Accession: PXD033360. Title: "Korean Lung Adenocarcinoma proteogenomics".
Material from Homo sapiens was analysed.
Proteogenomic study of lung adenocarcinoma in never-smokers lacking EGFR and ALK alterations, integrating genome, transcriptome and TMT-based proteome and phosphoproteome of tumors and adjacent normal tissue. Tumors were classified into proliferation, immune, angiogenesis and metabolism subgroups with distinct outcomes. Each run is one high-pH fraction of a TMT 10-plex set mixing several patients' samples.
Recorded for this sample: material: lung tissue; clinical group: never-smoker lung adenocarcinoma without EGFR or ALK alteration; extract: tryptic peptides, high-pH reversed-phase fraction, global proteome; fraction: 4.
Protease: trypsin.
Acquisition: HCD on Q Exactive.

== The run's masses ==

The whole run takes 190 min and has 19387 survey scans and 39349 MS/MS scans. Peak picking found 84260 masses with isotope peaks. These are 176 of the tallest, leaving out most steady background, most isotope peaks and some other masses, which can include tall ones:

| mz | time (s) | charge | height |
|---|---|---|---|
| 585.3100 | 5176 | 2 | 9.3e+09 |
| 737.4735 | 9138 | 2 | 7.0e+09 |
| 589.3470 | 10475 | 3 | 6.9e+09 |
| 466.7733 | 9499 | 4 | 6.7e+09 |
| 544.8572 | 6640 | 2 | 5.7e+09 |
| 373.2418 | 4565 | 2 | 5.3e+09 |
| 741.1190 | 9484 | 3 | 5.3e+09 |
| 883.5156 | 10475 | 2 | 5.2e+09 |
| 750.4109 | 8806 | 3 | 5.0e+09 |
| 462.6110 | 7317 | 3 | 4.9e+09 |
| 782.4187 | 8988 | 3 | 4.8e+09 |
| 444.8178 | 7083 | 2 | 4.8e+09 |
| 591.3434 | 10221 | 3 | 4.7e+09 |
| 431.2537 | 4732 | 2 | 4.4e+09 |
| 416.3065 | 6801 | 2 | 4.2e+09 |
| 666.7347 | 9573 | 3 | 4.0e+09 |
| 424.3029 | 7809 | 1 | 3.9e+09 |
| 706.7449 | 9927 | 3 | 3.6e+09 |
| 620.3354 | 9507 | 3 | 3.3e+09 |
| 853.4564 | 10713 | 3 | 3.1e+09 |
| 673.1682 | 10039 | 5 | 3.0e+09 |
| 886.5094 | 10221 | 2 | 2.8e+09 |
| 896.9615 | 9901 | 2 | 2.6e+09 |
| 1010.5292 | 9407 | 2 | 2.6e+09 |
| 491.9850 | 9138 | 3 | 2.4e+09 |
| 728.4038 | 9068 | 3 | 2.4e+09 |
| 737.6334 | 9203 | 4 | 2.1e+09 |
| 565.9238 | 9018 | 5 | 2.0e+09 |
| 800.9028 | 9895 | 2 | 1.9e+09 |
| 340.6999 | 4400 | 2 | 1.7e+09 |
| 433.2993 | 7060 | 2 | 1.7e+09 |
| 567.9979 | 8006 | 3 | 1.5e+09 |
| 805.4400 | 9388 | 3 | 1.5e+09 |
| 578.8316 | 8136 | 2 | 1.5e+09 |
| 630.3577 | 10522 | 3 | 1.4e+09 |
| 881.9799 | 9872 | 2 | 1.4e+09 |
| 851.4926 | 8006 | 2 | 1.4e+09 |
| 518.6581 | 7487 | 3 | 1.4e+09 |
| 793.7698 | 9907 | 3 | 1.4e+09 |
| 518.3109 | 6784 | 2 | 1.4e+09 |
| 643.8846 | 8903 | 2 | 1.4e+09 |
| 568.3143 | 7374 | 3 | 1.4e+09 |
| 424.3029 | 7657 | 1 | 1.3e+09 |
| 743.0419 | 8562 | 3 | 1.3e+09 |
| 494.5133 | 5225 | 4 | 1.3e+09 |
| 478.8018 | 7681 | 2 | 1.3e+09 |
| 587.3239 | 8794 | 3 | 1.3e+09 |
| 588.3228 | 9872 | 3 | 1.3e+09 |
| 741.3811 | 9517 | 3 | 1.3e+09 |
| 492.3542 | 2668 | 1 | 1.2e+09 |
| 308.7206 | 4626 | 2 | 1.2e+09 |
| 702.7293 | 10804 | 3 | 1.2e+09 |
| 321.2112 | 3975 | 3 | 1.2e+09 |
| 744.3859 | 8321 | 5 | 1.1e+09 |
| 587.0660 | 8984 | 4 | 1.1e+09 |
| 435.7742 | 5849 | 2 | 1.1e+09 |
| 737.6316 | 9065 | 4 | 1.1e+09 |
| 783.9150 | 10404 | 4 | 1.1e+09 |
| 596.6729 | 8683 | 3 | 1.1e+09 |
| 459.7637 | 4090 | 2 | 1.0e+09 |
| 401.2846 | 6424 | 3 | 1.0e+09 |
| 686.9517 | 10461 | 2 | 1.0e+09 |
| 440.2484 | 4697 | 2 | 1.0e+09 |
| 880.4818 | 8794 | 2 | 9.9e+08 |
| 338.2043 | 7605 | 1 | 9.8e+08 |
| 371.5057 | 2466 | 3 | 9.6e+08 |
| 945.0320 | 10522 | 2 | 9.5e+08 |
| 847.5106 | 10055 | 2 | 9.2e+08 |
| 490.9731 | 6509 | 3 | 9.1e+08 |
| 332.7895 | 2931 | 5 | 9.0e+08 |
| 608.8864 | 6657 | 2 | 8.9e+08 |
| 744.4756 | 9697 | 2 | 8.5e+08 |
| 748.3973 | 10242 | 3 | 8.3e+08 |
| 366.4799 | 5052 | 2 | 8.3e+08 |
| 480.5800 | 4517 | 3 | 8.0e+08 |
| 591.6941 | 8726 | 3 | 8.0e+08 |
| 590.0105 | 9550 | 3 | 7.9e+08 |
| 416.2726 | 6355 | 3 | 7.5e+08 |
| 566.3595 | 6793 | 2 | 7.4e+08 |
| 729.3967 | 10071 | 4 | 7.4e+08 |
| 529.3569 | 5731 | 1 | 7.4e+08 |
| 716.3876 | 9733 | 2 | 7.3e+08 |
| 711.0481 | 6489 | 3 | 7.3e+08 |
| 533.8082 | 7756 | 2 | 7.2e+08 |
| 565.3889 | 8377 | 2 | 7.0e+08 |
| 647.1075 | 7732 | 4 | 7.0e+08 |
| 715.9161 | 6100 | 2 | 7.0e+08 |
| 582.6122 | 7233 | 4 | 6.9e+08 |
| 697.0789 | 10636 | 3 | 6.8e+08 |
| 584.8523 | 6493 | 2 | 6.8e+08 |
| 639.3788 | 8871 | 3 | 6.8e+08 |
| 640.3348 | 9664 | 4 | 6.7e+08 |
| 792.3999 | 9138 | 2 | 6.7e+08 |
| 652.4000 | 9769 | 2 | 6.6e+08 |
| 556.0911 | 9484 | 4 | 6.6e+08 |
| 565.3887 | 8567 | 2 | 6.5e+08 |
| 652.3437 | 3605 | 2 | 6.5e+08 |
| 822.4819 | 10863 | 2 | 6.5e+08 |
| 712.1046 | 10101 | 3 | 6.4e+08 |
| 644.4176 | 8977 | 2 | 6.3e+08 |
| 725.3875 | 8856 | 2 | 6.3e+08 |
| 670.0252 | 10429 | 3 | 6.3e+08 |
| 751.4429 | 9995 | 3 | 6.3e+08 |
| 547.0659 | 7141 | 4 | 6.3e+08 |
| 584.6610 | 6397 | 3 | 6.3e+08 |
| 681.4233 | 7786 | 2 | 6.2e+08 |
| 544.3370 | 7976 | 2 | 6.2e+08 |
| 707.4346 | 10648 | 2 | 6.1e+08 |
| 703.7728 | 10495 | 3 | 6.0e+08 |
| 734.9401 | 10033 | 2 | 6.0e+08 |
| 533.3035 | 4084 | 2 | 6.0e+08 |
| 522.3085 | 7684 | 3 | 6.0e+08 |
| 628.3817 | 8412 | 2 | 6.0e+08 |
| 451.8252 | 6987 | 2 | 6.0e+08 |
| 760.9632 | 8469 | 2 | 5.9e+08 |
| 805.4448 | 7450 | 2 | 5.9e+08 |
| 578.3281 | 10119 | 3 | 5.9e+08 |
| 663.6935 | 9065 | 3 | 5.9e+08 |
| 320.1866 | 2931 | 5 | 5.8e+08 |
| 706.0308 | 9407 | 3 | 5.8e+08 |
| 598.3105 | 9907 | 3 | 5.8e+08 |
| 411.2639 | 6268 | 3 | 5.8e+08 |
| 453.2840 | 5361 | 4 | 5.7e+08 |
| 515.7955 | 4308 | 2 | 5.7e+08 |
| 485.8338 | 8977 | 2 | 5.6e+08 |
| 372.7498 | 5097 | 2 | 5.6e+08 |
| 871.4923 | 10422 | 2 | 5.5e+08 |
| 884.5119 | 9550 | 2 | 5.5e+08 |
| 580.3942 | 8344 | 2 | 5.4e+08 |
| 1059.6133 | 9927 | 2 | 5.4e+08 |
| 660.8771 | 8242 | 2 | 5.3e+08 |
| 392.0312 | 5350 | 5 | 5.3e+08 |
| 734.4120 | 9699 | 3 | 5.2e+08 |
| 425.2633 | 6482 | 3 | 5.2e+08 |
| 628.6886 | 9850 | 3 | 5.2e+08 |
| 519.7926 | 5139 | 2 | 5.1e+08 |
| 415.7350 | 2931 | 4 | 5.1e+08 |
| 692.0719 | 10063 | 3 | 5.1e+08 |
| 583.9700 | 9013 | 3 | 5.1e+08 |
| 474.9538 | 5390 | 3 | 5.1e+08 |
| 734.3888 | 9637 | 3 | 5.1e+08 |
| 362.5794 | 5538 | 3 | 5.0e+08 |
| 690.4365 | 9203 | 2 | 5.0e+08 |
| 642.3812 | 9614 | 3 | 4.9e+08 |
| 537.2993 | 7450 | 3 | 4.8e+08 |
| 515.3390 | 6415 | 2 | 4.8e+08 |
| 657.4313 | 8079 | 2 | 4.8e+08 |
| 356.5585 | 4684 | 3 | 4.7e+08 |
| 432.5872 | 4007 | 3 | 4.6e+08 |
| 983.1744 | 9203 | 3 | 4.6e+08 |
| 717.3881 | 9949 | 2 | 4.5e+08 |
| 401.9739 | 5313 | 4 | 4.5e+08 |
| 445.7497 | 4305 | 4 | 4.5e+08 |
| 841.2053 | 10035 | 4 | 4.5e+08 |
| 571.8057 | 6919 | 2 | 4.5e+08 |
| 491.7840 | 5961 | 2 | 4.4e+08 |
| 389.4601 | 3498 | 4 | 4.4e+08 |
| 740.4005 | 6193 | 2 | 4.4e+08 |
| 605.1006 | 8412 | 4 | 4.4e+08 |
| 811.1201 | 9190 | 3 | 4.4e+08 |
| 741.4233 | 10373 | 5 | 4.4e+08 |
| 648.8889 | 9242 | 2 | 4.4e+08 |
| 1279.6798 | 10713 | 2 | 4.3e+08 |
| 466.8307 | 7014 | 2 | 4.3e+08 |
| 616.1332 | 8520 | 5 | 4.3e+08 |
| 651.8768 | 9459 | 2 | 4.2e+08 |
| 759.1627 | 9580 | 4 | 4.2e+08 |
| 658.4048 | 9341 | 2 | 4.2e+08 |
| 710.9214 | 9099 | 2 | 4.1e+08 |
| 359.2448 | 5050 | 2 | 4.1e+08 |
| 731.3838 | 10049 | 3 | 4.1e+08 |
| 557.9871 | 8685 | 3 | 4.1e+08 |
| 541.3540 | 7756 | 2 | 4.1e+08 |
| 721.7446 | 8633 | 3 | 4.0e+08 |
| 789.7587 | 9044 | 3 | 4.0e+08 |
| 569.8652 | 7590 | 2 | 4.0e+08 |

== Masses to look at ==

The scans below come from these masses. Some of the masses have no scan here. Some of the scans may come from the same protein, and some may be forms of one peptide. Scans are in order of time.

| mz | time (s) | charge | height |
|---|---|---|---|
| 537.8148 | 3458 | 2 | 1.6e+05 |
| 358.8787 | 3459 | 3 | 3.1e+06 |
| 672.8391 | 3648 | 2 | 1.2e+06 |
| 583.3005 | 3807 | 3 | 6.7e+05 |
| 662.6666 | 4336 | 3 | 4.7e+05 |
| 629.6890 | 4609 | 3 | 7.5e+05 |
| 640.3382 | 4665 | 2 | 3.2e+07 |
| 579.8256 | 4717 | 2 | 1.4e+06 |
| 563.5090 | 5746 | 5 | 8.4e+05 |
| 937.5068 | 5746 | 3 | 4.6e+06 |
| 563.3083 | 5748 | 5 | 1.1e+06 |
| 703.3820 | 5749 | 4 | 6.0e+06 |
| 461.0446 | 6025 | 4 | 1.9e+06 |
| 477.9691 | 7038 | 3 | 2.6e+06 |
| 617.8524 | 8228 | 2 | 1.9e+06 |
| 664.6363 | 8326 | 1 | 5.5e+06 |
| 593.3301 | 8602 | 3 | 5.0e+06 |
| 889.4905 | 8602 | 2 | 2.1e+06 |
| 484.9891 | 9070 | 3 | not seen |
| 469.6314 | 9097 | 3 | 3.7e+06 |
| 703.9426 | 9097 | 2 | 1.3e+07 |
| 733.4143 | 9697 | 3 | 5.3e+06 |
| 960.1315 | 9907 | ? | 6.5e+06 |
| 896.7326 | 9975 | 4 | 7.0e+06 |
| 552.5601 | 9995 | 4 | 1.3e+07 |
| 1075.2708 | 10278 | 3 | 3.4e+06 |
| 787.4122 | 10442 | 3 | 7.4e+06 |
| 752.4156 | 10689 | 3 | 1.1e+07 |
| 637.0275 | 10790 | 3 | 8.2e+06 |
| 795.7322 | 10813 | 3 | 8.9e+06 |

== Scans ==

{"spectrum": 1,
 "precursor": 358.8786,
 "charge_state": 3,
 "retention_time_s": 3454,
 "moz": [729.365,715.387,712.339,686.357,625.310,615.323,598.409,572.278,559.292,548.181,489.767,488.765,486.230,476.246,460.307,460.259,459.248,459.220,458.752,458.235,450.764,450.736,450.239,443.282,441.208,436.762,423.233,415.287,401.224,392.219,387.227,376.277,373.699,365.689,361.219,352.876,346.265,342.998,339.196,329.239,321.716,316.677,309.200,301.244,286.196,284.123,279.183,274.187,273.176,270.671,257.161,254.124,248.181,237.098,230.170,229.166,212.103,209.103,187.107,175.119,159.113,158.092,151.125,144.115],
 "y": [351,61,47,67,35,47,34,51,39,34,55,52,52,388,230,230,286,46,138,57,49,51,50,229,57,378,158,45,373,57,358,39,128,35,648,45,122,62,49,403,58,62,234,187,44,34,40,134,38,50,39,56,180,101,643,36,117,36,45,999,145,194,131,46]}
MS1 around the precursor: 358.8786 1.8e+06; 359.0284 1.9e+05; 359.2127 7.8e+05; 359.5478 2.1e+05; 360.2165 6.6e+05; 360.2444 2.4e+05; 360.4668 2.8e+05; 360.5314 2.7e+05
Interpreted peaks: 175.119 y1 +R; 274.187 y2 +V; 361.219 y3 +S; 476.246 y4 +D; 316.677 y5++ +R; 373.699 y6++ +N; 329.239 b1 +[TMT6plex]-V; 443.282 b2 +N; 401.224 b5++ +RDS; 158.092 y1-NH3; 257.161 y2-NH3; 458.235 y4-H2O; 459.220 y4-NH3; 615.323 y5-NH3; 729.365 y6-NH3; 392.219 b5-H2O++; 301.244 a1; 415.287 a2; 352.876 precursor-H2O+++; 159.113 int(SV-CO); 187.107 int(SV); 230.170 whole tag
Shortlist:
#1 [TMT6plex]-VNRDSVR (99%)

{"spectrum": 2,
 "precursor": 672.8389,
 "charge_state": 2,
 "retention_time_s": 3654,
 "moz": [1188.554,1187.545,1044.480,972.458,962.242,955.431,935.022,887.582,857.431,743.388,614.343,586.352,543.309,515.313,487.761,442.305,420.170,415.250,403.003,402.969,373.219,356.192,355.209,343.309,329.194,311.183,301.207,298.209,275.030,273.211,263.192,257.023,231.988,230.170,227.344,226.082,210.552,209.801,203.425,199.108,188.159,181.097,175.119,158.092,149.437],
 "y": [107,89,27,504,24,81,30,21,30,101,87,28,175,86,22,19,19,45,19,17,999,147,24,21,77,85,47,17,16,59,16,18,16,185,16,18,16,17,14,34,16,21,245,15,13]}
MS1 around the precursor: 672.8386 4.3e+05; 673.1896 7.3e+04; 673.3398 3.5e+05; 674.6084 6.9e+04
Interpreted peaks: 175.119 y1 +R; 373.219 y3 +PT; 301.207 b1 +[TMT6plex]-A; 415.250 b2 +N; 543.309 b3 +Q; 614.343 b4 +A; 743.388 b5 +E; 857.431 b6 +N; 972.458 b7 +D; 158.092 y1-NH3; 355.209 y3-H2O; 356.192 y3-NH3; 955.431 b7-NH3; 273.211 a1; 515.313 a3; 586.352 a4; 181.097 int(PT-H2O); 199.108 int(PT); 230.170 whole tag
Shortlist:
#1 [TMT6plex]-ANQAENDPTR (99%)

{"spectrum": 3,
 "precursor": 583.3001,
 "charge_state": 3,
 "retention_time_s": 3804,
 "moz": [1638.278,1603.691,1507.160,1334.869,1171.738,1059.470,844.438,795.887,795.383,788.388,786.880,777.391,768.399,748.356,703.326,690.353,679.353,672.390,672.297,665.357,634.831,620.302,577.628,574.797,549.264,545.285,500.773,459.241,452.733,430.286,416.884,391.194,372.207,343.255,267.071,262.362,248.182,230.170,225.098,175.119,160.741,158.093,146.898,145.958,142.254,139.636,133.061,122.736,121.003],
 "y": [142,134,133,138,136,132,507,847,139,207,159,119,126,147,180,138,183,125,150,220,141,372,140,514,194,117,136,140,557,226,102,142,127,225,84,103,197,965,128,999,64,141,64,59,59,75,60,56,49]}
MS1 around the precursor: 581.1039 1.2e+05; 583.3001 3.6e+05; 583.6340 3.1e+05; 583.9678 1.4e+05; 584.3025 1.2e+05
Interpreted peaks: 175.119 y1 +R; 391.194 y3 +SE; 549.264 y5 +SA; 620.302 y6 +A; 748.356 y7 +Q; 452.733 y8++ +R; 703.326 y13++; 343.255 b1 +[TMT6plex]-L; 430.286 b2 +S; 672.390 b4 +QN; 844.438 b6 +GD; 500.773 b7++ +R; 679.353 b11++; 158.093 y1-NH3; 634.831 b10-H2O++; 577.628 precursor-NH3+++; 230.170 whole tag
Shortlist:
#1 [TMT6plex]-LSQNGDRQASASER (99%)

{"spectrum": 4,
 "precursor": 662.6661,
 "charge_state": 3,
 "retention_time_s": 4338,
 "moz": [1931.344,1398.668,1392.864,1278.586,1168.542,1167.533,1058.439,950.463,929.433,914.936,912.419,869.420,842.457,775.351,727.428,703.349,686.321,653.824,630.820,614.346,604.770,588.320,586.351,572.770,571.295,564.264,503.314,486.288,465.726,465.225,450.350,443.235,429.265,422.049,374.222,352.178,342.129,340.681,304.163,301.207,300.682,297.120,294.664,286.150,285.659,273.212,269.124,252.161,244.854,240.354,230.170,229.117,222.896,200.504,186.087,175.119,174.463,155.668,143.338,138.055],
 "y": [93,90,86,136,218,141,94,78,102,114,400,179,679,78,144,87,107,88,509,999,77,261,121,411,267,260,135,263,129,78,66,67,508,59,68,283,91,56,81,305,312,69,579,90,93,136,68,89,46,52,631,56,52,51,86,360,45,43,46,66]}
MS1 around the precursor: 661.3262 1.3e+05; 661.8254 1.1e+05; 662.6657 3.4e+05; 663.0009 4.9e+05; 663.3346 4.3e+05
Interpreted peaks: 175.119 y1 +R; 304.163 y2 +E; 588.320 y4 +QR; 294.664 y4++; 703.349 y5 +D; 352.178 y5++; 465.225 y7++ +PE; 572.770 y9++ +SQ; 301.207 b1 +[TMT6plex]-A; 429.265 b2 +Q; 486.288 b3 +G; 614.346 b4 +Q; 727.428 b5 +L; 842.457 b6 +D; 1398.668 b11; 286.150 y2-H2O; 443.235 y3-NH3; 571.295 y4-NH3; 285.659 y4-H2O++; 686.321 y5-NH3; 912.419 y7-NH3; 273.212 a1; 586.351 a4; 186.087 int(QG); 229.117 int(LD); 342.129 int(PED); 230.170 whole tag
Shortlist:
#1 [TMT6plex]-AQGQLDSQPEDQRER (99%)

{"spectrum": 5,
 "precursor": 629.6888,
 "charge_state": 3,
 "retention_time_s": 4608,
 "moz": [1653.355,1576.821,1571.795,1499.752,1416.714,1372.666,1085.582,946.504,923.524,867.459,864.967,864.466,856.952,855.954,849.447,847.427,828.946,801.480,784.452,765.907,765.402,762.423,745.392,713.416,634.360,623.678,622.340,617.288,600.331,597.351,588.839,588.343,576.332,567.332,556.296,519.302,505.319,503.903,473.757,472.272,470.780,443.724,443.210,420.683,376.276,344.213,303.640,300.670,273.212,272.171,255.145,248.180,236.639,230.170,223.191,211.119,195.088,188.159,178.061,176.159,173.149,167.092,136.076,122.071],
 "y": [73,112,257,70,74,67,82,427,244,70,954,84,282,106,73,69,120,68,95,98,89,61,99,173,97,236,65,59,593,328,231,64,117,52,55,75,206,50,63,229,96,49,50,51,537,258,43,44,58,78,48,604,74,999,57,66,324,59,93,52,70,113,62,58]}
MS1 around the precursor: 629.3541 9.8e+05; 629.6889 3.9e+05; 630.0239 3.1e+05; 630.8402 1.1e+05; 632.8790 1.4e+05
Interpreted peaks: 376.276 y1 +K[TMT6plex]; 505.319 y2 +E; 634.360 y3 +E; 762.423 y4 +Q; 849.447 y5 +S; 946.504 y6 +P; 473.757 y6++; 344.213 b1 +[TMT6plex]-N; 472.272 b2 +Q; 600.331 b3 +Q; 713.416 b4 +I; 784.452 b5 +A; 470.780 b6++ +R; 519.302 b7++ +P; 745.392 y4-NH3; 1085.582 y7-NH3; 923.524 b6-NH3; 623.678 precursor-NH3+++; 230.170 whole tag
Shortlist:
#1 [TMT6plex]-NQQIARPSQEEK[TMT6plex] selected as M+1 (99%)

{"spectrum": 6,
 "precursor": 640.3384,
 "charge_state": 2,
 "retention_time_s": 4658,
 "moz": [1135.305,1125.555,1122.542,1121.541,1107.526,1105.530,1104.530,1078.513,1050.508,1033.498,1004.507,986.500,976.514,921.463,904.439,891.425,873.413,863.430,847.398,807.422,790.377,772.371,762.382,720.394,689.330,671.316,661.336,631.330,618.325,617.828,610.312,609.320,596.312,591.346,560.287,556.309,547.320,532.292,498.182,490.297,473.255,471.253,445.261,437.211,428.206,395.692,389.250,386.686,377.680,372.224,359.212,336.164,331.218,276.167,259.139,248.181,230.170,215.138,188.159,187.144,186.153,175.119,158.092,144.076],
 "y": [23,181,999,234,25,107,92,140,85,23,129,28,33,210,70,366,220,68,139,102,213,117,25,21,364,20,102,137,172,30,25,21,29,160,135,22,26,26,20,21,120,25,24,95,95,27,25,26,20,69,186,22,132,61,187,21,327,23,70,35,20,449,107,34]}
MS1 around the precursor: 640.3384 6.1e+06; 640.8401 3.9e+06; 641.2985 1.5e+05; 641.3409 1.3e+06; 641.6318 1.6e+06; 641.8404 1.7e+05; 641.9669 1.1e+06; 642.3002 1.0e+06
Interpreted peaks: 175.119 y1 +R; 276.167 y2 +T; 389.250 y3 +L; 490.297 y4 +T; 591.346 y5 +T; 720.394 y6 +E; 807.422 y7 +S; 921.463 y8 +N; 359.212 b1 +[TMT6plex]-E; 473.255 b2 +N; 560.287 b3 +S; 689.330 b4 +E; 790.377 b5 +T; 891.425 b6 +T; 1004.507 b7 +L; 158.092 y1-NH3; 259.139 y2-NH3; 372.224 y3-NH3; 904.439 y8-NH3; 671.316 b4-H2O; 772.371 b5-H2O; 873.413 b6-H2O; 986.500 b7-H2O; 331.218 a1; 445.261 a2; 532.292 a3; 661.336 a4; 762.382 a5; 863.430 a6; 976.514 a7; 631.330 precursor-H2O++; 187.144 int(TL-CO); 215.138 int(TL); 230.170 whole tag
Shortlist:
#1 [TMT6plex]-ENSETTLTR (99%)

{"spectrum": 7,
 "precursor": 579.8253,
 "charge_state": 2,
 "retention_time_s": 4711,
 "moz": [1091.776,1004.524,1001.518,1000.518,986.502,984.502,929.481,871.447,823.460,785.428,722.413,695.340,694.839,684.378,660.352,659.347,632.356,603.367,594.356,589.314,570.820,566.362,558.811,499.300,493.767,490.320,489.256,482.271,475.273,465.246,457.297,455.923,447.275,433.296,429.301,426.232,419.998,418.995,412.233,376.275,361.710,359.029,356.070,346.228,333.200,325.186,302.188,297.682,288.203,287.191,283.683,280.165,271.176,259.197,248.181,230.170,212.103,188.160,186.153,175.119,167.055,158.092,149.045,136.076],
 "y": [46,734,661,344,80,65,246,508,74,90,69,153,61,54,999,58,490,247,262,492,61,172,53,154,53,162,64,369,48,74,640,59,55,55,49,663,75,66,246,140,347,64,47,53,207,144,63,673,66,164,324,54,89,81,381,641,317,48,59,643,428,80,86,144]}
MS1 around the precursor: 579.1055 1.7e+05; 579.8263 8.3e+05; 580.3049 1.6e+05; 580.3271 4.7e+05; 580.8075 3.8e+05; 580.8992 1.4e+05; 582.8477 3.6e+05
Interpreted peaks: 175.119 y1 +R; 288.203 y2 +L; 499.300 y4 +PN; 684.378 y7 +GGA; 785.428 y8 +T; 287.191 b1 +[TMT6plex]-G; 475.273 b3 +ST; 589.314 b5 +GG; 660.352 b6 +A; 871.447 b8 +PN; 158.092 y1-NH3; 271.176 y2-NH3; 482.271 y4-NH3; 259.197 a1; 346.228 a2; 447.275 a3; 632.356 a6; 570.820 precursor-H2O++; 325.186 int(PNL); 230.170 whole tag
Shortlist:
#1 [TMT6plex]-GSTGGAPNLR (99%)

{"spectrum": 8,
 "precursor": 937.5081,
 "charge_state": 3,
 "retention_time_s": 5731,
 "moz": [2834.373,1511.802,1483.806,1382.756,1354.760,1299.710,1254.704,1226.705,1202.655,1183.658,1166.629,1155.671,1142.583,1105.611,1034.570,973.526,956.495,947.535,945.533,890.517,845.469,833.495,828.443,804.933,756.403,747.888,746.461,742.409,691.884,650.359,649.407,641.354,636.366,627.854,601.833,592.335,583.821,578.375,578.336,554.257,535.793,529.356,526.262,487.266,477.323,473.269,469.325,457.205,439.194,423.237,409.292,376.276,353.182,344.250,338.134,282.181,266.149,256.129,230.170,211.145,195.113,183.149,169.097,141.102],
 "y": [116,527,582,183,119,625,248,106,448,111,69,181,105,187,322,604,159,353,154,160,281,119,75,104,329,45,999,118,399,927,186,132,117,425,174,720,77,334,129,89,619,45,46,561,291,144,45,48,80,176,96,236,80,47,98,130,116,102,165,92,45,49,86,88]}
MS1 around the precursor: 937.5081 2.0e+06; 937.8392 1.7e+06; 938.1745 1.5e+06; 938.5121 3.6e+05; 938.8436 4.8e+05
Interpreted peaks: 376.276 y1 +K[TMT6plex]; 477.323 y2 +T; 578.375 y3 +T; 649.407 y4 +A; 746.461 y5 +P; 833.495 y6 +S; 890.517 y7 +G; 947.535 y8 +G; 1034.570 y9 +S; 1105.611 y10 +A; 1202.655 y11 +P; 601.833 y11++; 1299.710 y12 +P; 650.359 y12++; 845.469 b6; 423.237 b6++; 973.526 b7 +Q; 487.266 b7++; 535.793 b8++ +P; 1183.658 b9 +L; 592.335 b9++; 1254.704 b10 +A; 627.854 b10++; 1382.756 b11 +Q; 691.884 b11++; 1511.802 b12 +E; 756.403 b12++; 804.933 b13++ +P; 641.354 y12-H2O++; 828.443 b6-NH3; 956.495 b7-NH3; 1166.629 b9-NH3; 583.821 b9-NH3++; 747.888 b12-NH3++; 945.533 a7; 1155.671 a9; 1226.705 a10; 1354.760 a11; 1483.806 a12; 141.102 int(PA-CO); 169.097 int(PA); 183.149 int(PL-CO); 195.113 int(PP); 211.145 int(PL); 256.129 int(PAS); 266.149 int(PPA); 282.181 int(PLA); 353.182 int(PPAS); 457.205 int(PASGGS); 230.170 whole tag
Shortlist:
#1 [TMT6plex]-RATASEQPLAQEPPASGGSPATTK[TMT6plex] (99%)

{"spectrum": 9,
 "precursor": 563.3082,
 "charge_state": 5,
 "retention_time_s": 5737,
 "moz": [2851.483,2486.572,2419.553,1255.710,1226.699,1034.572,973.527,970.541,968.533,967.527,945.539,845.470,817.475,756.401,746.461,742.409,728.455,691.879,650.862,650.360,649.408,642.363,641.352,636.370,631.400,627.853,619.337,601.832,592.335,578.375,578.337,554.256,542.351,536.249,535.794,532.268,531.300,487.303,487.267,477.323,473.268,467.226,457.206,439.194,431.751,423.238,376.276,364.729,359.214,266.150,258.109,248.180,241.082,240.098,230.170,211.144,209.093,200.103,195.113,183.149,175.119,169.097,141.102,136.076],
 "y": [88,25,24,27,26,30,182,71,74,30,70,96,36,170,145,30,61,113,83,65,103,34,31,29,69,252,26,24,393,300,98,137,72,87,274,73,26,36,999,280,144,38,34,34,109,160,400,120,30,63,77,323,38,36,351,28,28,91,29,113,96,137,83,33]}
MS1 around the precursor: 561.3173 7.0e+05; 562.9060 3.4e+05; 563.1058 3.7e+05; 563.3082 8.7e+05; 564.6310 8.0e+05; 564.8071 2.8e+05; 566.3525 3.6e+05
Interpreted peaks: 376.276 y1 +K[TMT6plex]; 477.323 y2 +T; 578.375 y3 +T; 649.408 y4 +A; 746.461 y5 +P; 1034.572 y9; 601.832 y11++ +PA; 650.360 y12++ +P; 845.470 b6; 423.238 b6++; 973.527 b7 +Q; 487.267 b7++; 535.794 b8++ +P; 592.335 b9++ +L; 627.853 b10++ +A; 691.879 b11++ +Q; 756.401 b12++ +E; 631.400 y4-H2O; 728.455 y5-H2O; 364.729 y5-H2O++; 641.352 y12-H2O++; 619.337 b10-NH3++; 817.475 a6; 141.102 int(PA-CO); 169.097 int(PA); 183.149 int(PL-CO); 195.113 int(PP); 200.103 int(AQ); 211.144 int(PL); 240.098 int(EQ-H2O); 258.109 int(EQ); 266.150 int(PPA); 457.206 int(PASGGS); 467.226 int(PPASGG); 230.170 whole tag; 650.862 y12++ iso1
Shortlist:
#1 [TMT6plex]-RATASEQPLAQEPPASGGSPATTK[TMT6plex] selected as M+2 (99%)

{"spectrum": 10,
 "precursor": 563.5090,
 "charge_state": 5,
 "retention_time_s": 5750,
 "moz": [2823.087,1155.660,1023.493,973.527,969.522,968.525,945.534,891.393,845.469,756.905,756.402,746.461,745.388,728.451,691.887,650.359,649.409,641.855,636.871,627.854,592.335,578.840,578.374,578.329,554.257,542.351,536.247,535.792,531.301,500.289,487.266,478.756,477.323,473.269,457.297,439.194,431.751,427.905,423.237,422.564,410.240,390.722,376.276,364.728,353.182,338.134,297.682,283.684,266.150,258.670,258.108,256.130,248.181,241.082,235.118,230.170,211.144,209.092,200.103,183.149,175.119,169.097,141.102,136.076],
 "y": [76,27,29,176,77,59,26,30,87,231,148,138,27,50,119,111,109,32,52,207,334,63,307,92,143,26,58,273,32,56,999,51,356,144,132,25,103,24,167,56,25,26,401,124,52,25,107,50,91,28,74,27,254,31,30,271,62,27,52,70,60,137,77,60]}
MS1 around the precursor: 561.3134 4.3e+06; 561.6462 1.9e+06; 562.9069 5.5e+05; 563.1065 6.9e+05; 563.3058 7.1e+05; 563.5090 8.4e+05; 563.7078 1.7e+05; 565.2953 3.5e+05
Interpreted peaks: 376.276 y1 +K[TMT6plex]; 477.323 y2 +T; 578.374 y3 +T; 649.409 y4 +A; 746.461 y5 +P; 650.359 y12++; 845.469 b6; 423.237 b6++; 973.527 b7 +Q; 487.266 b7++; 535.792 b8++ +P; 592.335 b9++ +L; 627.854 b10++ +A; 691.887 b11++ +Q; 756.402 b12++ +E; 728.451 y5-H2O; 364.728 y5-H2O++; 478.756 b7-NH3++; 945.534 a7; 141.102 int(PA-CO); 169.097 int(PA); 183.149 int(PL-CO); 200.103 int(AQ); 211.144 int(PL); 256.130 int(PAS); 258.108 int(EQ); 266.150 int(PPA); 353.182 int(PPAS); 410.240 int(QPLA); 230.170 whole tag; 756.905 b12++ iso1
Shortlist:
#1 [TMT6plex]-RATASEQPLAQEPPASGGSPATTK[TMT6plex] selected as M+3 (99%)

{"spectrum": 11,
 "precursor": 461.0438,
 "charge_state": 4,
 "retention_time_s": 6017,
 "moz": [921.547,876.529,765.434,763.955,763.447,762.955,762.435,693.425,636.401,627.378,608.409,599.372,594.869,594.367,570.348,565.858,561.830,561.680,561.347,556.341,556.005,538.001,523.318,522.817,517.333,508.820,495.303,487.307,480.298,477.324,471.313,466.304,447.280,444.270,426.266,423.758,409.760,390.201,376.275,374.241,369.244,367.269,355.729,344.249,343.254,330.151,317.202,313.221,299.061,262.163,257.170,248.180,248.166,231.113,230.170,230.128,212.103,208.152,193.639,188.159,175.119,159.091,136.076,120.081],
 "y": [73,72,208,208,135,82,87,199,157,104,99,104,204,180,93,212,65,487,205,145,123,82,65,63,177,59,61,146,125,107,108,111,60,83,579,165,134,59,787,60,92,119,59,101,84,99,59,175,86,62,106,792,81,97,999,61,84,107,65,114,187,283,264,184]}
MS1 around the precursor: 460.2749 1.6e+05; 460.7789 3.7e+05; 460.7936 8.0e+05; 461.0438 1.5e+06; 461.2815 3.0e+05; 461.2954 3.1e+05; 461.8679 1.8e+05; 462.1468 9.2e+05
Interpreted peaks: 376.275 y1 +K[TMT6plex]; 367.269 y2++ +K[TMT6plex]; 517.333 y4++ +NW; 565.858 y5++ +P; 594.367 y6++ +G; 193.639 b1++ +[TMT6plex]-R; 355.729 b5++; 921.547 b7 +PN; 508.820 y4-NH3++; 426.266 b2-NH3; 523.318 b3-NH3; 262.163 b3-NH3++; 636.401 b4-NH3; 693.425 b5-NH3; 159.091 imm W; 230.170 whole tag; 594.869 y6++ iso1
Shortlist:
#1 [TMT6plex]-RGPLGPNWK[TMT6plex]K[TMT6plex] selected as M+1 (99%)

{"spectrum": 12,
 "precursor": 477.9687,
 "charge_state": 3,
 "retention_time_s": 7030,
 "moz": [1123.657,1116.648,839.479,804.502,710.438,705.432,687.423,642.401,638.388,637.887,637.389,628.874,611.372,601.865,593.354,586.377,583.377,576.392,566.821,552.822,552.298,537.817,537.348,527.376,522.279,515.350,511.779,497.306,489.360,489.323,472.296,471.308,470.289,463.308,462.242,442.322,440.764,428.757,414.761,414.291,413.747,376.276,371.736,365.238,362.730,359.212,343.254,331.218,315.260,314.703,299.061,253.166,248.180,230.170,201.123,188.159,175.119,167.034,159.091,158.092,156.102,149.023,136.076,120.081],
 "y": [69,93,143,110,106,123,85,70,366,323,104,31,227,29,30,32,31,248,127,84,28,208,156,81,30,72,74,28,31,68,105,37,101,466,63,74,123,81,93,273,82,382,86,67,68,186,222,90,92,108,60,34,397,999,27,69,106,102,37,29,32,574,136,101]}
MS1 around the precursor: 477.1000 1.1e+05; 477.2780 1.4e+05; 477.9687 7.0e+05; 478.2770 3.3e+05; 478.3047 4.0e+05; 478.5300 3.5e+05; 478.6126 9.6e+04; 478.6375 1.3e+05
Interpreted peaks: 376.276 y1 +K[TMT6plex]; 463.308 y2 +S; 576.392 y3 +L; 705.432 y4 +E; 804.502 y5 +V; 537.348 y7++ +LR; 359.212 b1 +[TMT6plex]-E; 472.296 b2 +L; 314.703 b3++ +R; 428.757 b5++ +VE; 687.423 y4-H2O; 611.372 b3-NH3; 710.438 b4-NH3; 839.479 b5-NH3; 331.218 a1; 230.170 whole tag
Shortlist:
#1 [TMT6plex]-ELRVELSK[TMT6plex] (98%)

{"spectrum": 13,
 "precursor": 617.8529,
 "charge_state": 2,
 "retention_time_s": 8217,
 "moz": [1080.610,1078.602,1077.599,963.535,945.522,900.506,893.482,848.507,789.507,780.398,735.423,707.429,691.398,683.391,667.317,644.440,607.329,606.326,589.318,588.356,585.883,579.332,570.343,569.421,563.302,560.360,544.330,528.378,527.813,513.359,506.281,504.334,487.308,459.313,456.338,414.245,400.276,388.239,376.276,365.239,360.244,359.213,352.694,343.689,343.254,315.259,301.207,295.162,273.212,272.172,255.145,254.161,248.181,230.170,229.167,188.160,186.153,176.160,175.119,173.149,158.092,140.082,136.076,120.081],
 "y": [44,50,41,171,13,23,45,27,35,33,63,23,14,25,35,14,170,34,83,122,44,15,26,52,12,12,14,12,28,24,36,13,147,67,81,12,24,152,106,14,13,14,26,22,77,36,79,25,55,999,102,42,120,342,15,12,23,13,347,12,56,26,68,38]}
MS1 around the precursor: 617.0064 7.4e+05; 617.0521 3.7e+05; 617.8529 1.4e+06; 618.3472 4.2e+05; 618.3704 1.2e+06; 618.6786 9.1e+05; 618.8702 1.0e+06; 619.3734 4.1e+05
Interpreted peaks: 175.119 y1 +R; 272.172 y2 +P; 301.207 b1 +[TMT6plex]-A; 388.239 b2 +S; 487.308 b3 +V; 588.356 b4 +T; 735.423 b5 +F; 848.507 b6 +L; 963.535 b7 +D; 158.092 y1-NH3; 254.161 y2-H2O; 255.145 y2-NH3; 570.343 b4-H2O; 945.522 b7-H2O; 273.212 a1; 360.244 a2; 459.313 a3; 560.360 a4; 707.429 a5; 120.081 imm F; 230.170 whole tag
Shortlist:
#1 [TMT6plex]-ASVTFLDPR (99%)
Probable co-eluting peptide: [TMT6plex]-LLIYGASNR, 2+, precursor 618.37. Ions: 456.338 b2; 569.421 b3; 667.317 y6; 780.398 y7; 789.507 b5; 893.482 y8

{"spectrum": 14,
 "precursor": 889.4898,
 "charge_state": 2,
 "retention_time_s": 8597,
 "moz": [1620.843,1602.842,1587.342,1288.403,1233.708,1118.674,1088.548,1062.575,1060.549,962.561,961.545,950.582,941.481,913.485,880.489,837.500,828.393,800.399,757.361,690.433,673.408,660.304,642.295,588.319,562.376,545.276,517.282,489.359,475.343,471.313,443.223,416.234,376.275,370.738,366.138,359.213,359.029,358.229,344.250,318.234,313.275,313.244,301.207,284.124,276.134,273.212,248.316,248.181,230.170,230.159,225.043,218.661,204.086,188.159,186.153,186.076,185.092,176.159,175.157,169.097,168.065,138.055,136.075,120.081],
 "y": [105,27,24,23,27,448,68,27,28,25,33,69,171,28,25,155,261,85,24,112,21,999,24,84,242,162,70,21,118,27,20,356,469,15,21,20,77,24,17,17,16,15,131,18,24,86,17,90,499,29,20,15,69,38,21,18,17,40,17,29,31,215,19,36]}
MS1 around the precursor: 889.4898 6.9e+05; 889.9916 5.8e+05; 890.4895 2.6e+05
Interpreted peaks: 376.275 y1 +K[TMT6plex]; 475.343 y2 +V; 562.376 y3 +S; 690.433 y4 +Q; 837.500 y5 +F; 950.582 y6 +L; 1118.674 y8 +PA; 1233.708 y9 +D; 301.207 b1 +[TMT6plex]-A; 416.234 b2 +D; 545.276 b3 +E; 660.304 b4 +D; 757.361 b5 +P; 828.393 b6 +A; 941.481 b7 +L; 1088.548 b8 +F; 673.408 y4-NH3; 642.295 b4-H2O; 273.212 a1; 517.282 a3; 800.399 a6; 913.485 a7; 1060.549 a8; 880.489 precursor-H2O++; 169.097 int(PA); 276.134 int(FQ); 284.124 int(DPA); 120.081 imm F; 230.170 whole tag
Shortlist:
#1 [TMT6plex]-ADEDPALFQSVK[TMT6plex] (99%)

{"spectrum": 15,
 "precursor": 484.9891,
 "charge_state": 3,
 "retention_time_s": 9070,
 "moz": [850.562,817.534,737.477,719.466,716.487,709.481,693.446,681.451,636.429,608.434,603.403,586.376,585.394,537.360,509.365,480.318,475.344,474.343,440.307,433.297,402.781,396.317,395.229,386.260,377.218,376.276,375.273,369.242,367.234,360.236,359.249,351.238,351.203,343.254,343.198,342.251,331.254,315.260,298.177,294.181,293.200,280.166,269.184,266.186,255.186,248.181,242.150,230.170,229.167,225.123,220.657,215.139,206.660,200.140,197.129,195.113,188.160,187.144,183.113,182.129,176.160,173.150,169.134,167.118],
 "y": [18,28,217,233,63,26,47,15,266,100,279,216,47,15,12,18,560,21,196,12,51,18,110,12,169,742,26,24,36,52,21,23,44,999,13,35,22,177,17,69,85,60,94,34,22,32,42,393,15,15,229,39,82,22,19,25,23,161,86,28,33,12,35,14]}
Interpreted peaks: 376.276 y1 +K[TMT6plex]; 475.344 y2 +V; 603.403 y3 +Q; 716.487 y4 +L; 817.534 y5 +T; 343.254 b1 +[TMT6plex]-L; 440.307 b2 +P; 537.360 b3 +P; 636.429 b4 +V; 737.477 b5 +T; 850.562 b6 +L; 359.249 y1-NH3; 585.394 y3-H2O; 586.376 y3-NH3; 719.466 b5-H2O; 315.260 a1; 509.365 a3; 608.434 a4; 709.481 a5; 167.118 int(PP-CO); 169.134 int(PV-CO); 187.144 int(TL-CO); 195.113 int(PP); 197.129 int(PV); 215.139 int(TL); 242.150 int(LQ); 280.166 int(PVT-H2O); 294.181 int(PPV); 298.177 int(PVT); 343.198 int(TLQ); 395.229 int(PPVT); 230.170 whole tag
Shortlist:
#1 [TMT6plex]-LPPVTLQVK[TMT6plex] (99%)

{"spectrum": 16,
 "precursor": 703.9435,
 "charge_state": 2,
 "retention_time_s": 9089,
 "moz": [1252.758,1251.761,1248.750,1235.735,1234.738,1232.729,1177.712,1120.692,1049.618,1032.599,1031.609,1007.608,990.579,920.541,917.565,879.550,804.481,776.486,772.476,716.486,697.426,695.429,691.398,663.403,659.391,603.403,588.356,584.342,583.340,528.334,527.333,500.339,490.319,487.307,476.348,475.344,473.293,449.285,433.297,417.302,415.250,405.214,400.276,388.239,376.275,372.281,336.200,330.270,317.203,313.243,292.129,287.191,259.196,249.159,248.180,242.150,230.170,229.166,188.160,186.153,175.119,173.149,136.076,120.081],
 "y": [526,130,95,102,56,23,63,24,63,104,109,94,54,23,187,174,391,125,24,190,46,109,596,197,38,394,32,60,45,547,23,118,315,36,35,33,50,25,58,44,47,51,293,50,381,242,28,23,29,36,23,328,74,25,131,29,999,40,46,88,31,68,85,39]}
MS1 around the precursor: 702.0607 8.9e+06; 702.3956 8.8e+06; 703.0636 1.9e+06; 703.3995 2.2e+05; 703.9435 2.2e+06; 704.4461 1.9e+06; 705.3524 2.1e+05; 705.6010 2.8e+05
Interpreted peaks: 376.275 y1 +K[TMT6plex]; 490.319 y2 +N; 603.403 y3 +L; 716.486 y4 +I; 879.550 y5 +Y; 1007.608 y6 +Q; 1120.692 y7 +L; 287.191 b1 +[TMT6plex]-G; 400.276 b2 +L; 528.334 b3 +Q; 691.398 b4 +Y; 804.481 b5 +I; 917.565 b6 +L; 1031.609 b7 +N; 473.293 y2-NH3; 990.579 y6-NH3; 259.196 a1; 372.281 a2; 500.339 a3; 663.403 a4; 776.486 a5; 695.429 precursor-NH3++; 242.150 int(LQ); 292.129 int(QY); 405.214 int(LQY); 136.076 imm Y; 230.170 whole tag
Shortlist:
#1 [TMT6plex]-GLQYILNK[TMT6plex] (99%)

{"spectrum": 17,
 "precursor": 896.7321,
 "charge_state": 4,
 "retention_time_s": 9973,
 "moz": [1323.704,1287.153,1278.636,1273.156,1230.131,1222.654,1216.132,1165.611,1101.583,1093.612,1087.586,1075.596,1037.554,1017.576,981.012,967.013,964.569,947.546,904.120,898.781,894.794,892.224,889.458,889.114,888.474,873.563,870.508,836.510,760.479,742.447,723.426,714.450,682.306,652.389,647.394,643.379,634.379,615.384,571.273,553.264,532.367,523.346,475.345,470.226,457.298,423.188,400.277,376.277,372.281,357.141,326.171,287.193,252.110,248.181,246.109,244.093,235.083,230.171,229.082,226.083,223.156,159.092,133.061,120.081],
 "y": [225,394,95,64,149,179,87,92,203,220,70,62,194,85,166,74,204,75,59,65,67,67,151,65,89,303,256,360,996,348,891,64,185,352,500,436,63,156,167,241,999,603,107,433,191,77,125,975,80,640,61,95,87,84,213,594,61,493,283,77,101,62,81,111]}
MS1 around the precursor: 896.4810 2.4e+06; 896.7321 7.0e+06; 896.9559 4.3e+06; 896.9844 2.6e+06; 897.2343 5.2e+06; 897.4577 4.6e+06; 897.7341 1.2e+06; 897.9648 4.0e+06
Interpreted peaks: 376.277 y1 +K[TMT6plex]; 475.345 y2 +V; 532.367 y3 +G; 647.394 y4 +D; 760.479 y5 +I; 873.563 y6 +I; 287.193 b1 +[TMT6plex]-G; 400.277 b2 +L; 457.298 b3 +G; 643.379 b4 +W; 742.447 b5 +V; 870.508 b6 +Q; 1017.576 b7 +F; 888.474 b14++; 981.012 b16++ +NA; 1037.554 b17++ +L; 1101.583 b18++ +Q; 1165.611 b19++ +Q; 1230.131 b20++ +E; 1287.153 b21++ +N; 904.120 b22+++ +H; 1087.586 b8-NH3; 1278.636 b21-NH3++; 372.281 a2; 615.384 a4; 714.450 a5; 892.224 precursor-NH3++++; 226.083 int(EN-H2O); 244.093 int(EN); 252.110 int(NH); 120.081 imm F; 159.092 imm W; 230.171 whole tag
Shortlist:
#1 [TMT6plex]-GLGWVQFSSEEGLRNALQQENHIIDGVK[TMT6plex] selected as M+1 (99%)

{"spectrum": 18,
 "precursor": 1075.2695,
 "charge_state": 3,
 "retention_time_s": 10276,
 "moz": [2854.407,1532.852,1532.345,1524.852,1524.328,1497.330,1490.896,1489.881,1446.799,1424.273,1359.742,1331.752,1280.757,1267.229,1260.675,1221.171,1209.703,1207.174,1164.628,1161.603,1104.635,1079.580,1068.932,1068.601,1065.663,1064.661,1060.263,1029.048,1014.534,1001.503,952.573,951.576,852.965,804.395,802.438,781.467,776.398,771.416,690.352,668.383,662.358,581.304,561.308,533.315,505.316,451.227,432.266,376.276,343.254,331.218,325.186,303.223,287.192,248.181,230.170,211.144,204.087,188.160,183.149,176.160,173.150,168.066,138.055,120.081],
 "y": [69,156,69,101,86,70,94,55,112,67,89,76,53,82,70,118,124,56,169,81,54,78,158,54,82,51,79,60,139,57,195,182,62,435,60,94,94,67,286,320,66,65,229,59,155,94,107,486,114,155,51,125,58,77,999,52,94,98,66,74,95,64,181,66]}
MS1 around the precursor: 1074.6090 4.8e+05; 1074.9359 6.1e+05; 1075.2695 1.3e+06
Interpreted peaks: 376.276 y1 +K[TMT6plex]; 505.316 y2 +E; 668.383 y3 +Y; 781.467 y4 +I; 951.576 y6 +GL; 1064.661 y7 +I; 1490.896 y11; 1104.635 y17++; 1209.703 y19++ +PI; 331.218 b1 +[TMT6plex]-T; 432.266 b2 +T; 561.308 b3 +E; 690.352 b4 +E; 804.395 b5 +N; 1014.534 b7 +PI; 1161.603 b8 +F; 1260.675 b9 +V; 1359.742 b10 +V; 1029.048 b16++; 1079.580 b17++ +T; 1164.628 b19++ +IG; 1221.171 b20++ +L; 303.223 a1; 533.315 a3; 662.358 a4; 776.398 a5; 1331.752 a10; 1068.601 precursor-H2O+++; 1068.932 precursor-NH3+++; 183.149 int(PI-CO); 211.144 int(PI); 325.186 int(NPI); 120.081 imm F; 230.170 whole tag; 952.573 y6 iso1; 1065.663 y7 iso1
Shortlist:
#1 [TMT6plex]-TTEENPIFVVSREPLN[Deamidated]TIGLIYEK[TMT6plex] selected as M+2 (90%)

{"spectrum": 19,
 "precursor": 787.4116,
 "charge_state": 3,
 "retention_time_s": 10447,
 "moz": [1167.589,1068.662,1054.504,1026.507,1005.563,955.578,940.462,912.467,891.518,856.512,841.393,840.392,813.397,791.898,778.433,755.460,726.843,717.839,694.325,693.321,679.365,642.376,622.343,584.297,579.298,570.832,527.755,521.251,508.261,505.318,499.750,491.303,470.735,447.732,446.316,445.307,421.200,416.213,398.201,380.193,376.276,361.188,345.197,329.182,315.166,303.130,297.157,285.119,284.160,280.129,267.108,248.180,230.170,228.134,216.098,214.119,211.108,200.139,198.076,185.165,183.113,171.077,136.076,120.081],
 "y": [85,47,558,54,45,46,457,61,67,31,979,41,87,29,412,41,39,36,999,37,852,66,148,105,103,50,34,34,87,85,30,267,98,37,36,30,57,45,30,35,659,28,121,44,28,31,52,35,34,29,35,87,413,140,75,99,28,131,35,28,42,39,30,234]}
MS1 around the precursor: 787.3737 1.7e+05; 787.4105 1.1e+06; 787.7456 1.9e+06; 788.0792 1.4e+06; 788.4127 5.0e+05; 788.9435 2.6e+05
Interpreted peaks: 376.276 y1 +K[TMT6plex]; 491.303 y2 +D; 622.343 y3 +M; 679.365 y4 +G; 778.433 y5 +V; 891.518 y6 +L; 1005.563 y7 +N; 345.197 b1 +[TMT6plex]-D; 508.261 b2 +Y; 579.298 b3 +A; 694.325 b4 +D; 841.393 b5 +F; 940.462 b6 +V; 1054.504 b7 +N; 1167.589 b8 +L; 813.397 a5; 912.467 a6; 1026.507 a7; 200.139 int(NL-CO); 214.119 int(VN); 216.098 int(TN); 228.134 int(NL); 285.119 int(STN-H2O); 297.157 int(NLS-H2O); 303.130 int(STN); 315.166 int(NLS); 329.182 int(TNL); 361.188 int(FVN); 416.213 int(NLST); 120.081 imm F; 136.076 imm Y; 230.170 whole tag
Shortlist:
#1 [TMT6plex]-DYADFVNLSTNLVGMDK[TMT6plex] (99%)

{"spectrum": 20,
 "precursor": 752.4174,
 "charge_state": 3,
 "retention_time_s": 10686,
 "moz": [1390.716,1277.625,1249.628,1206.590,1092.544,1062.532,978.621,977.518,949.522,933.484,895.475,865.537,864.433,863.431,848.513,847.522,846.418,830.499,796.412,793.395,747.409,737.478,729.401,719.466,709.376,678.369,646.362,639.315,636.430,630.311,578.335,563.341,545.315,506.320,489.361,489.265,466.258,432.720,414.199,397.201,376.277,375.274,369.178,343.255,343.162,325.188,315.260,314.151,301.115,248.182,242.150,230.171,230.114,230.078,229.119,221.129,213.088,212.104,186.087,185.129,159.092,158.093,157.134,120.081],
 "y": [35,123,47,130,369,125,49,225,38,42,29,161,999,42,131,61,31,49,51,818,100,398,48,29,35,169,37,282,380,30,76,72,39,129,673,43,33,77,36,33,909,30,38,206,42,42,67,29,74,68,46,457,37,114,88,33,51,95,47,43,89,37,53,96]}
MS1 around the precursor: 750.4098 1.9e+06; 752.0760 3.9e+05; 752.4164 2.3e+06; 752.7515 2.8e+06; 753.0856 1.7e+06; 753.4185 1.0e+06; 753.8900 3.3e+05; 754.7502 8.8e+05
Interpreted peaks: 376.277 y1 +K[TMT6plex]; 489.361 y2 +I; 636.430 y3 +F; 737.478 y4 +T; 865.537 y5 +Q; 978.621 y6 +L; 343.255 b1 +[TMT6plex]-L; 506.320 b2 +Y; 563.341 b3 +G; 678.369 b4 +D; 793.395 b5 +D; 864.433 b6 +A; 977.518 b7 +L; 1092.544 b8 +D; 1206.590 b9 +N; 1277.625 b10 +A; 1390.716 b11 +L; 719.466 y4-H2O; 847.522 y5-H2O; 848.513 y5-NH3; 846.418 b6-H2O; 315.260 a1; 949.522 a7; 1249.628 a10; 157.134 int(AL-CO); 158.093 int(NA-CO); 185.129 int(AL); 186.087 int(NA); 212.104 int(QT-H2O); 229.119 int(LD); 230.078 int(DN); 230.114 int(QT); 242.150 int(LQ); 301.115 int(DNA); 343.162 int(LDN); 414.199 int(ALDN); 120.081 imm F; 230.171 whole tag
Shortlist:
#1 [TMT6plex]-LYGDDALDNALQTFIK[TMT6plex] (99%)

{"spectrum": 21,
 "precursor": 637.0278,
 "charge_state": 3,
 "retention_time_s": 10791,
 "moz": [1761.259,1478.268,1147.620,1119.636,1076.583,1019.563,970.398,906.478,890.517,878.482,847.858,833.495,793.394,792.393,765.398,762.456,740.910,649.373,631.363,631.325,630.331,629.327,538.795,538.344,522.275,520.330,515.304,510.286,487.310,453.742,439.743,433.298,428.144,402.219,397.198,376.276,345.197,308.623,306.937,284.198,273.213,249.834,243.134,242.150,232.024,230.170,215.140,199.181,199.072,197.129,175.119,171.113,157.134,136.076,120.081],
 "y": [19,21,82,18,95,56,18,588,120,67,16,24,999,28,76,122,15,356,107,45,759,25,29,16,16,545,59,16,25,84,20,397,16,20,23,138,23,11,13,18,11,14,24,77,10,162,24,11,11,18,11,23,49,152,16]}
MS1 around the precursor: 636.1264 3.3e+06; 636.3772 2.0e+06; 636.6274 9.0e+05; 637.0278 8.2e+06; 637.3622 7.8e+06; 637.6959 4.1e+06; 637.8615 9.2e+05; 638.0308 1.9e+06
Interpreted peaks: 376.276 y1 +K[TMT6plex]; 433.298 y2 +G; 520.330 y3 +S; 649.373 y4 +E; 762.456 y5 +L; 833.495 y6 +A; 890.517 y7 +G; 345.197 b1 +[TMT6plex]-D; 402.219 b2 +G; 515.304 b3 +L; 630.331 b4 +D; 793.394 b5 +Y; 906.478 b6 +I; 1019.563 b7 +L; 1076.583 b8 +G; 1147.620 b9 +A; 631.363 y4-H2O; 487.310 a3; 765.398 a5; 878.482 a6; 171.113 int(GL); 215.140 int(LE-CO); 242.150 int(LGA); 243.134 int(LE); 284.198 int(ILG); 136.076 imm Y; 230.170 whole tag
Shortlist:
#1 [TMT6plex]-DGLDYILGALESGK[TMT6plex] (99%)

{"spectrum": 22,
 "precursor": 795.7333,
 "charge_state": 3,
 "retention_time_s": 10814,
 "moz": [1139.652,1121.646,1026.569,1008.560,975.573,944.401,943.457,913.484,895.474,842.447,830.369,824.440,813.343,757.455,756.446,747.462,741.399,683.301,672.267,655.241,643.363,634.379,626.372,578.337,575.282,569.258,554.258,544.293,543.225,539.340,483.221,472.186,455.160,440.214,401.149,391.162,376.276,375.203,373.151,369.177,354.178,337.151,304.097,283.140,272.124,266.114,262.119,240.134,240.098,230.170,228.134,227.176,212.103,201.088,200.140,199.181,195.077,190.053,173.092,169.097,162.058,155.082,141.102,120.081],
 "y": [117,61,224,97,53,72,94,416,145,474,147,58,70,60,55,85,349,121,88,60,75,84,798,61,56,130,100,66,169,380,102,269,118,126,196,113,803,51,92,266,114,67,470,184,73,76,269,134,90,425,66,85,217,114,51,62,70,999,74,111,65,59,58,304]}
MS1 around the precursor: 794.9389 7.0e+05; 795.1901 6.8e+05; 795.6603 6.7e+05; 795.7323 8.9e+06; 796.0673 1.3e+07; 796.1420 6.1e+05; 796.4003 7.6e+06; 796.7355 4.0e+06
Interpreted peaks: 376.276 y1 +K[TMT6plex]; 539.340 y2 +Y; 626.372 y3 +S; 741.399 y4 +D; 842.447 y5 +T; 913.484 y6 +A; 1026.569 y7 +L; 1139.652 y8 +L; 190.053 b1 +[Acetyl]-M[Oxidation]; 304.097 b2 +N; 401.149 b3 +P; 472.186 b4 +A; 543.225 b5 +A; 672.267 b6 +E; 824.440 y5-H2O; 895.474 y6-H2O; 1008.560 y7-H2O; 1121.646 y8-H2O; 240.098 b2-CH4SO; 337.151 b3-CH4SO; 455.160 b4-NH3; 655.241 b6-NH3; 162.058 a1; 373.151 a3; 141.102 int(PA-CO); 155.082 int(AT-H2O); 169.097 int(PA); 173.092 int(AT); 199.181 int(IL-CO); 200.140 int(NI-CO); 201.088 int(AE); 212.103 int(NP); 227.176 int(IL); 228.134 int(NI); 240.134 int(PAA); 262.119 int(FN); 272.124 int(AAE); 283.140 int(NPA); 354.178 int(NPAA); 369.177 int(PAAE); 375.203 int(FNI); 391.162 int(EFN); 440.214 int(PAAEA); 569.258 int(PAAEAE); 120.081 imm F; 230.170 whole tag
Shortlist:
#1 [Acetyl]-M[Oxidation]NPAAEAEFNILLATDSYK[TMT6plex] (99%)

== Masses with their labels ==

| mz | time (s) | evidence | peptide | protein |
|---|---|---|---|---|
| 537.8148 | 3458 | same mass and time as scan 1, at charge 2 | [TMT6plex]-VNRDSVR | CRAT |
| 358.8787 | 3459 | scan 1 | [TMT6plex]-VNRDSVR | CRAT |
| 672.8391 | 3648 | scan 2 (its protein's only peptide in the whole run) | [TMT6plex]-ANQAENDPTR | NCOR1 (rests on one peptide) |
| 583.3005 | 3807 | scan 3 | [TMT6plex]-LSQNGDRQASASER | LAD1 |
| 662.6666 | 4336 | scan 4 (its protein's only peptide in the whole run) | [TMT6plex]-AQGQLDSQPEDQRER | PHLDB3 (rests on one peptide) |
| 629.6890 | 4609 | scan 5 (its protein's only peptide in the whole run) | [TMT6plex]-NQQIARPSQEEK[TMT6plex] selected as M+1 | NCOR1 (rests on one peptide) |
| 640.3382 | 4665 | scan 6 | [TMT6plex]-ENSETTLTR | LAD1 |
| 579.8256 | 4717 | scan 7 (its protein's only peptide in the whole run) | [TMT6plex]-GSTGGAPNLR | DVL2 (rests on one peptide) |
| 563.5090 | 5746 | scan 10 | [TMT6plex]-RATASEQPLAQEPPASGGSPATTK[TMT6plex] selected as M+3 | LAD1 |
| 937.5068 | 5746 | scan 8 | [TMT6plex]-RATASEQPLAQEPPASGGSPATTK[TMT6plex] | LAD1 |
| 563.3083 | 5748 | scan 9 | [TMT6plex]-RATASEQPLAQEPPASGGSPATTK[TMT6plex] selected as M+2 | LAD1 |
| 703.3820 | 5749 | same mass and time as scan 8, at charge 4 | [TMT6plex]-RATASEQPLAQEPPASGGSPATTK[TMT6plex] | LAD1 |
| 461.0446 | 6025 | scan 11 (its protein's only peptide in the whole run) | [TMT6plex]-RGPLGPNWK[TMT6plex]K[TMT6plex] selected as M+1 | PITPNB (rests on one peptide) |
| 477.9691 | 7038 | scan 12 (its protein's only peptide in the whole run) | [TMT6plex]-ELRVELSK[TMT6plex] | CDC23 (rests on one peptide) |
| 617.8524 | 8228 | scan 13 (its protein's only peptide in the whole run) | [TMT6plex]-ASVTFLDPR | CILP (rests on one peptide) |
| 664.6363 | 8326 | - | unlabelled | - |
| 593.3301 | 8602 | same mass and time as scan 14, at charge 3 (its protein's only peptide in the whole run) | [TMT6plex]-ADEDPALFQSVK[TMT6plex] | PITPNB (rests on one peptide) |
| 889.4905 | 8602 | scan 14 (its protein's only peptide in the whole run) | [TMT6plex]-ADEDPALFQSVK[TMT6plex] | PITPNB (rests on one peptide) |
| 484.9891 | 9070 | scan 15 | [TMT6plex]-LPPVTLQVK[TMT6plex] | LAD1 |
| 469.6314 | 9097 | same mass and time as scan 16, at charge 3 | [TMT6plex]-GLQYILNK[TMT6plex] | NAMPT |
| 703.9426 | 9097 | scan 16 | [TMT6plex]-GLQYILNK[TMT6plex] | NAMPT |
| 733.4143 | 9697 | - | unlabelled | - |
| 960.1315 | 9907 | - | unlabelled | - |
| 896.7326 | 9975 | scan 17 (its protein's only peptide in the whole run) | [TMT6plex]-GLGWVQFSSEEGLRNALQQENHIIDGVK[TMT6plex] selected as M+1 | SLIRP (rests on one peptide) |
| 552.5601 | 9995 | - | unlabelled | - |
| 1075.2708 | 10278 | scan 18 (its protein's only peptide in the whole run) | [TMT6plex]-TTEENPIFVVSREPLN[Deamidated]TIGLIYEK[TMT6plex] selected as M+2 | TBK1 (rests on one peptide) |
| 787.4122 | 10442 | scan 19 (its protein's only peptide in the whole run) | [TMT6plex]-DYADFVNLSTNLVGMDK[TMT6plex] | COG2 (rests on one peptide) |
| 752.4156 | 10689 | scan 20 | [TMT6plex]-LYGDDALDNALQTFIK[TMT6plex] | XPO7 |
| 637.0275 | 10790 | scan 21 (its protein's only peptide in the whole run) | [TMT6plex]-DGLDYILGALESGK[TMT6plex] | NOM1 (rests on one peptide) |
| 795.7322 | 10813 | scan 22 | [Acetyl]-M[Oxidation]NPAAEAEFNILLATDSYK[TMT6plex] | NAMPT |

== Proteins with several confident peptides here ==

- Scans 2 and 5: 2 peptides of Nuclear receptor corepressor 1 (NCOR1, O75376). These scans cover residues 502-513 and 1999-2008 of its 2440 residues.
- Scans 3, 6, 8, 9, 10 and 15: 4 peptides of Ladinin-1 (LAD1, O00515). These scans cover residues 48-61, 283-306, 336-344 and 383-391 of its 517 residues.
- Scans 11 and 14: 2 peptides of Phosphatidylinositol transfer protein beta isoform (PITPNB, P48739). These scans cover residues 156-167 and 170-179 of its 271 residues.
- Scans 16 and 22: 2 peptides of Nicotinamide phosphoribosyltransferase (NAMPT, P43490). These scans cover residues 1-19 and 61-68 of its 491 residues.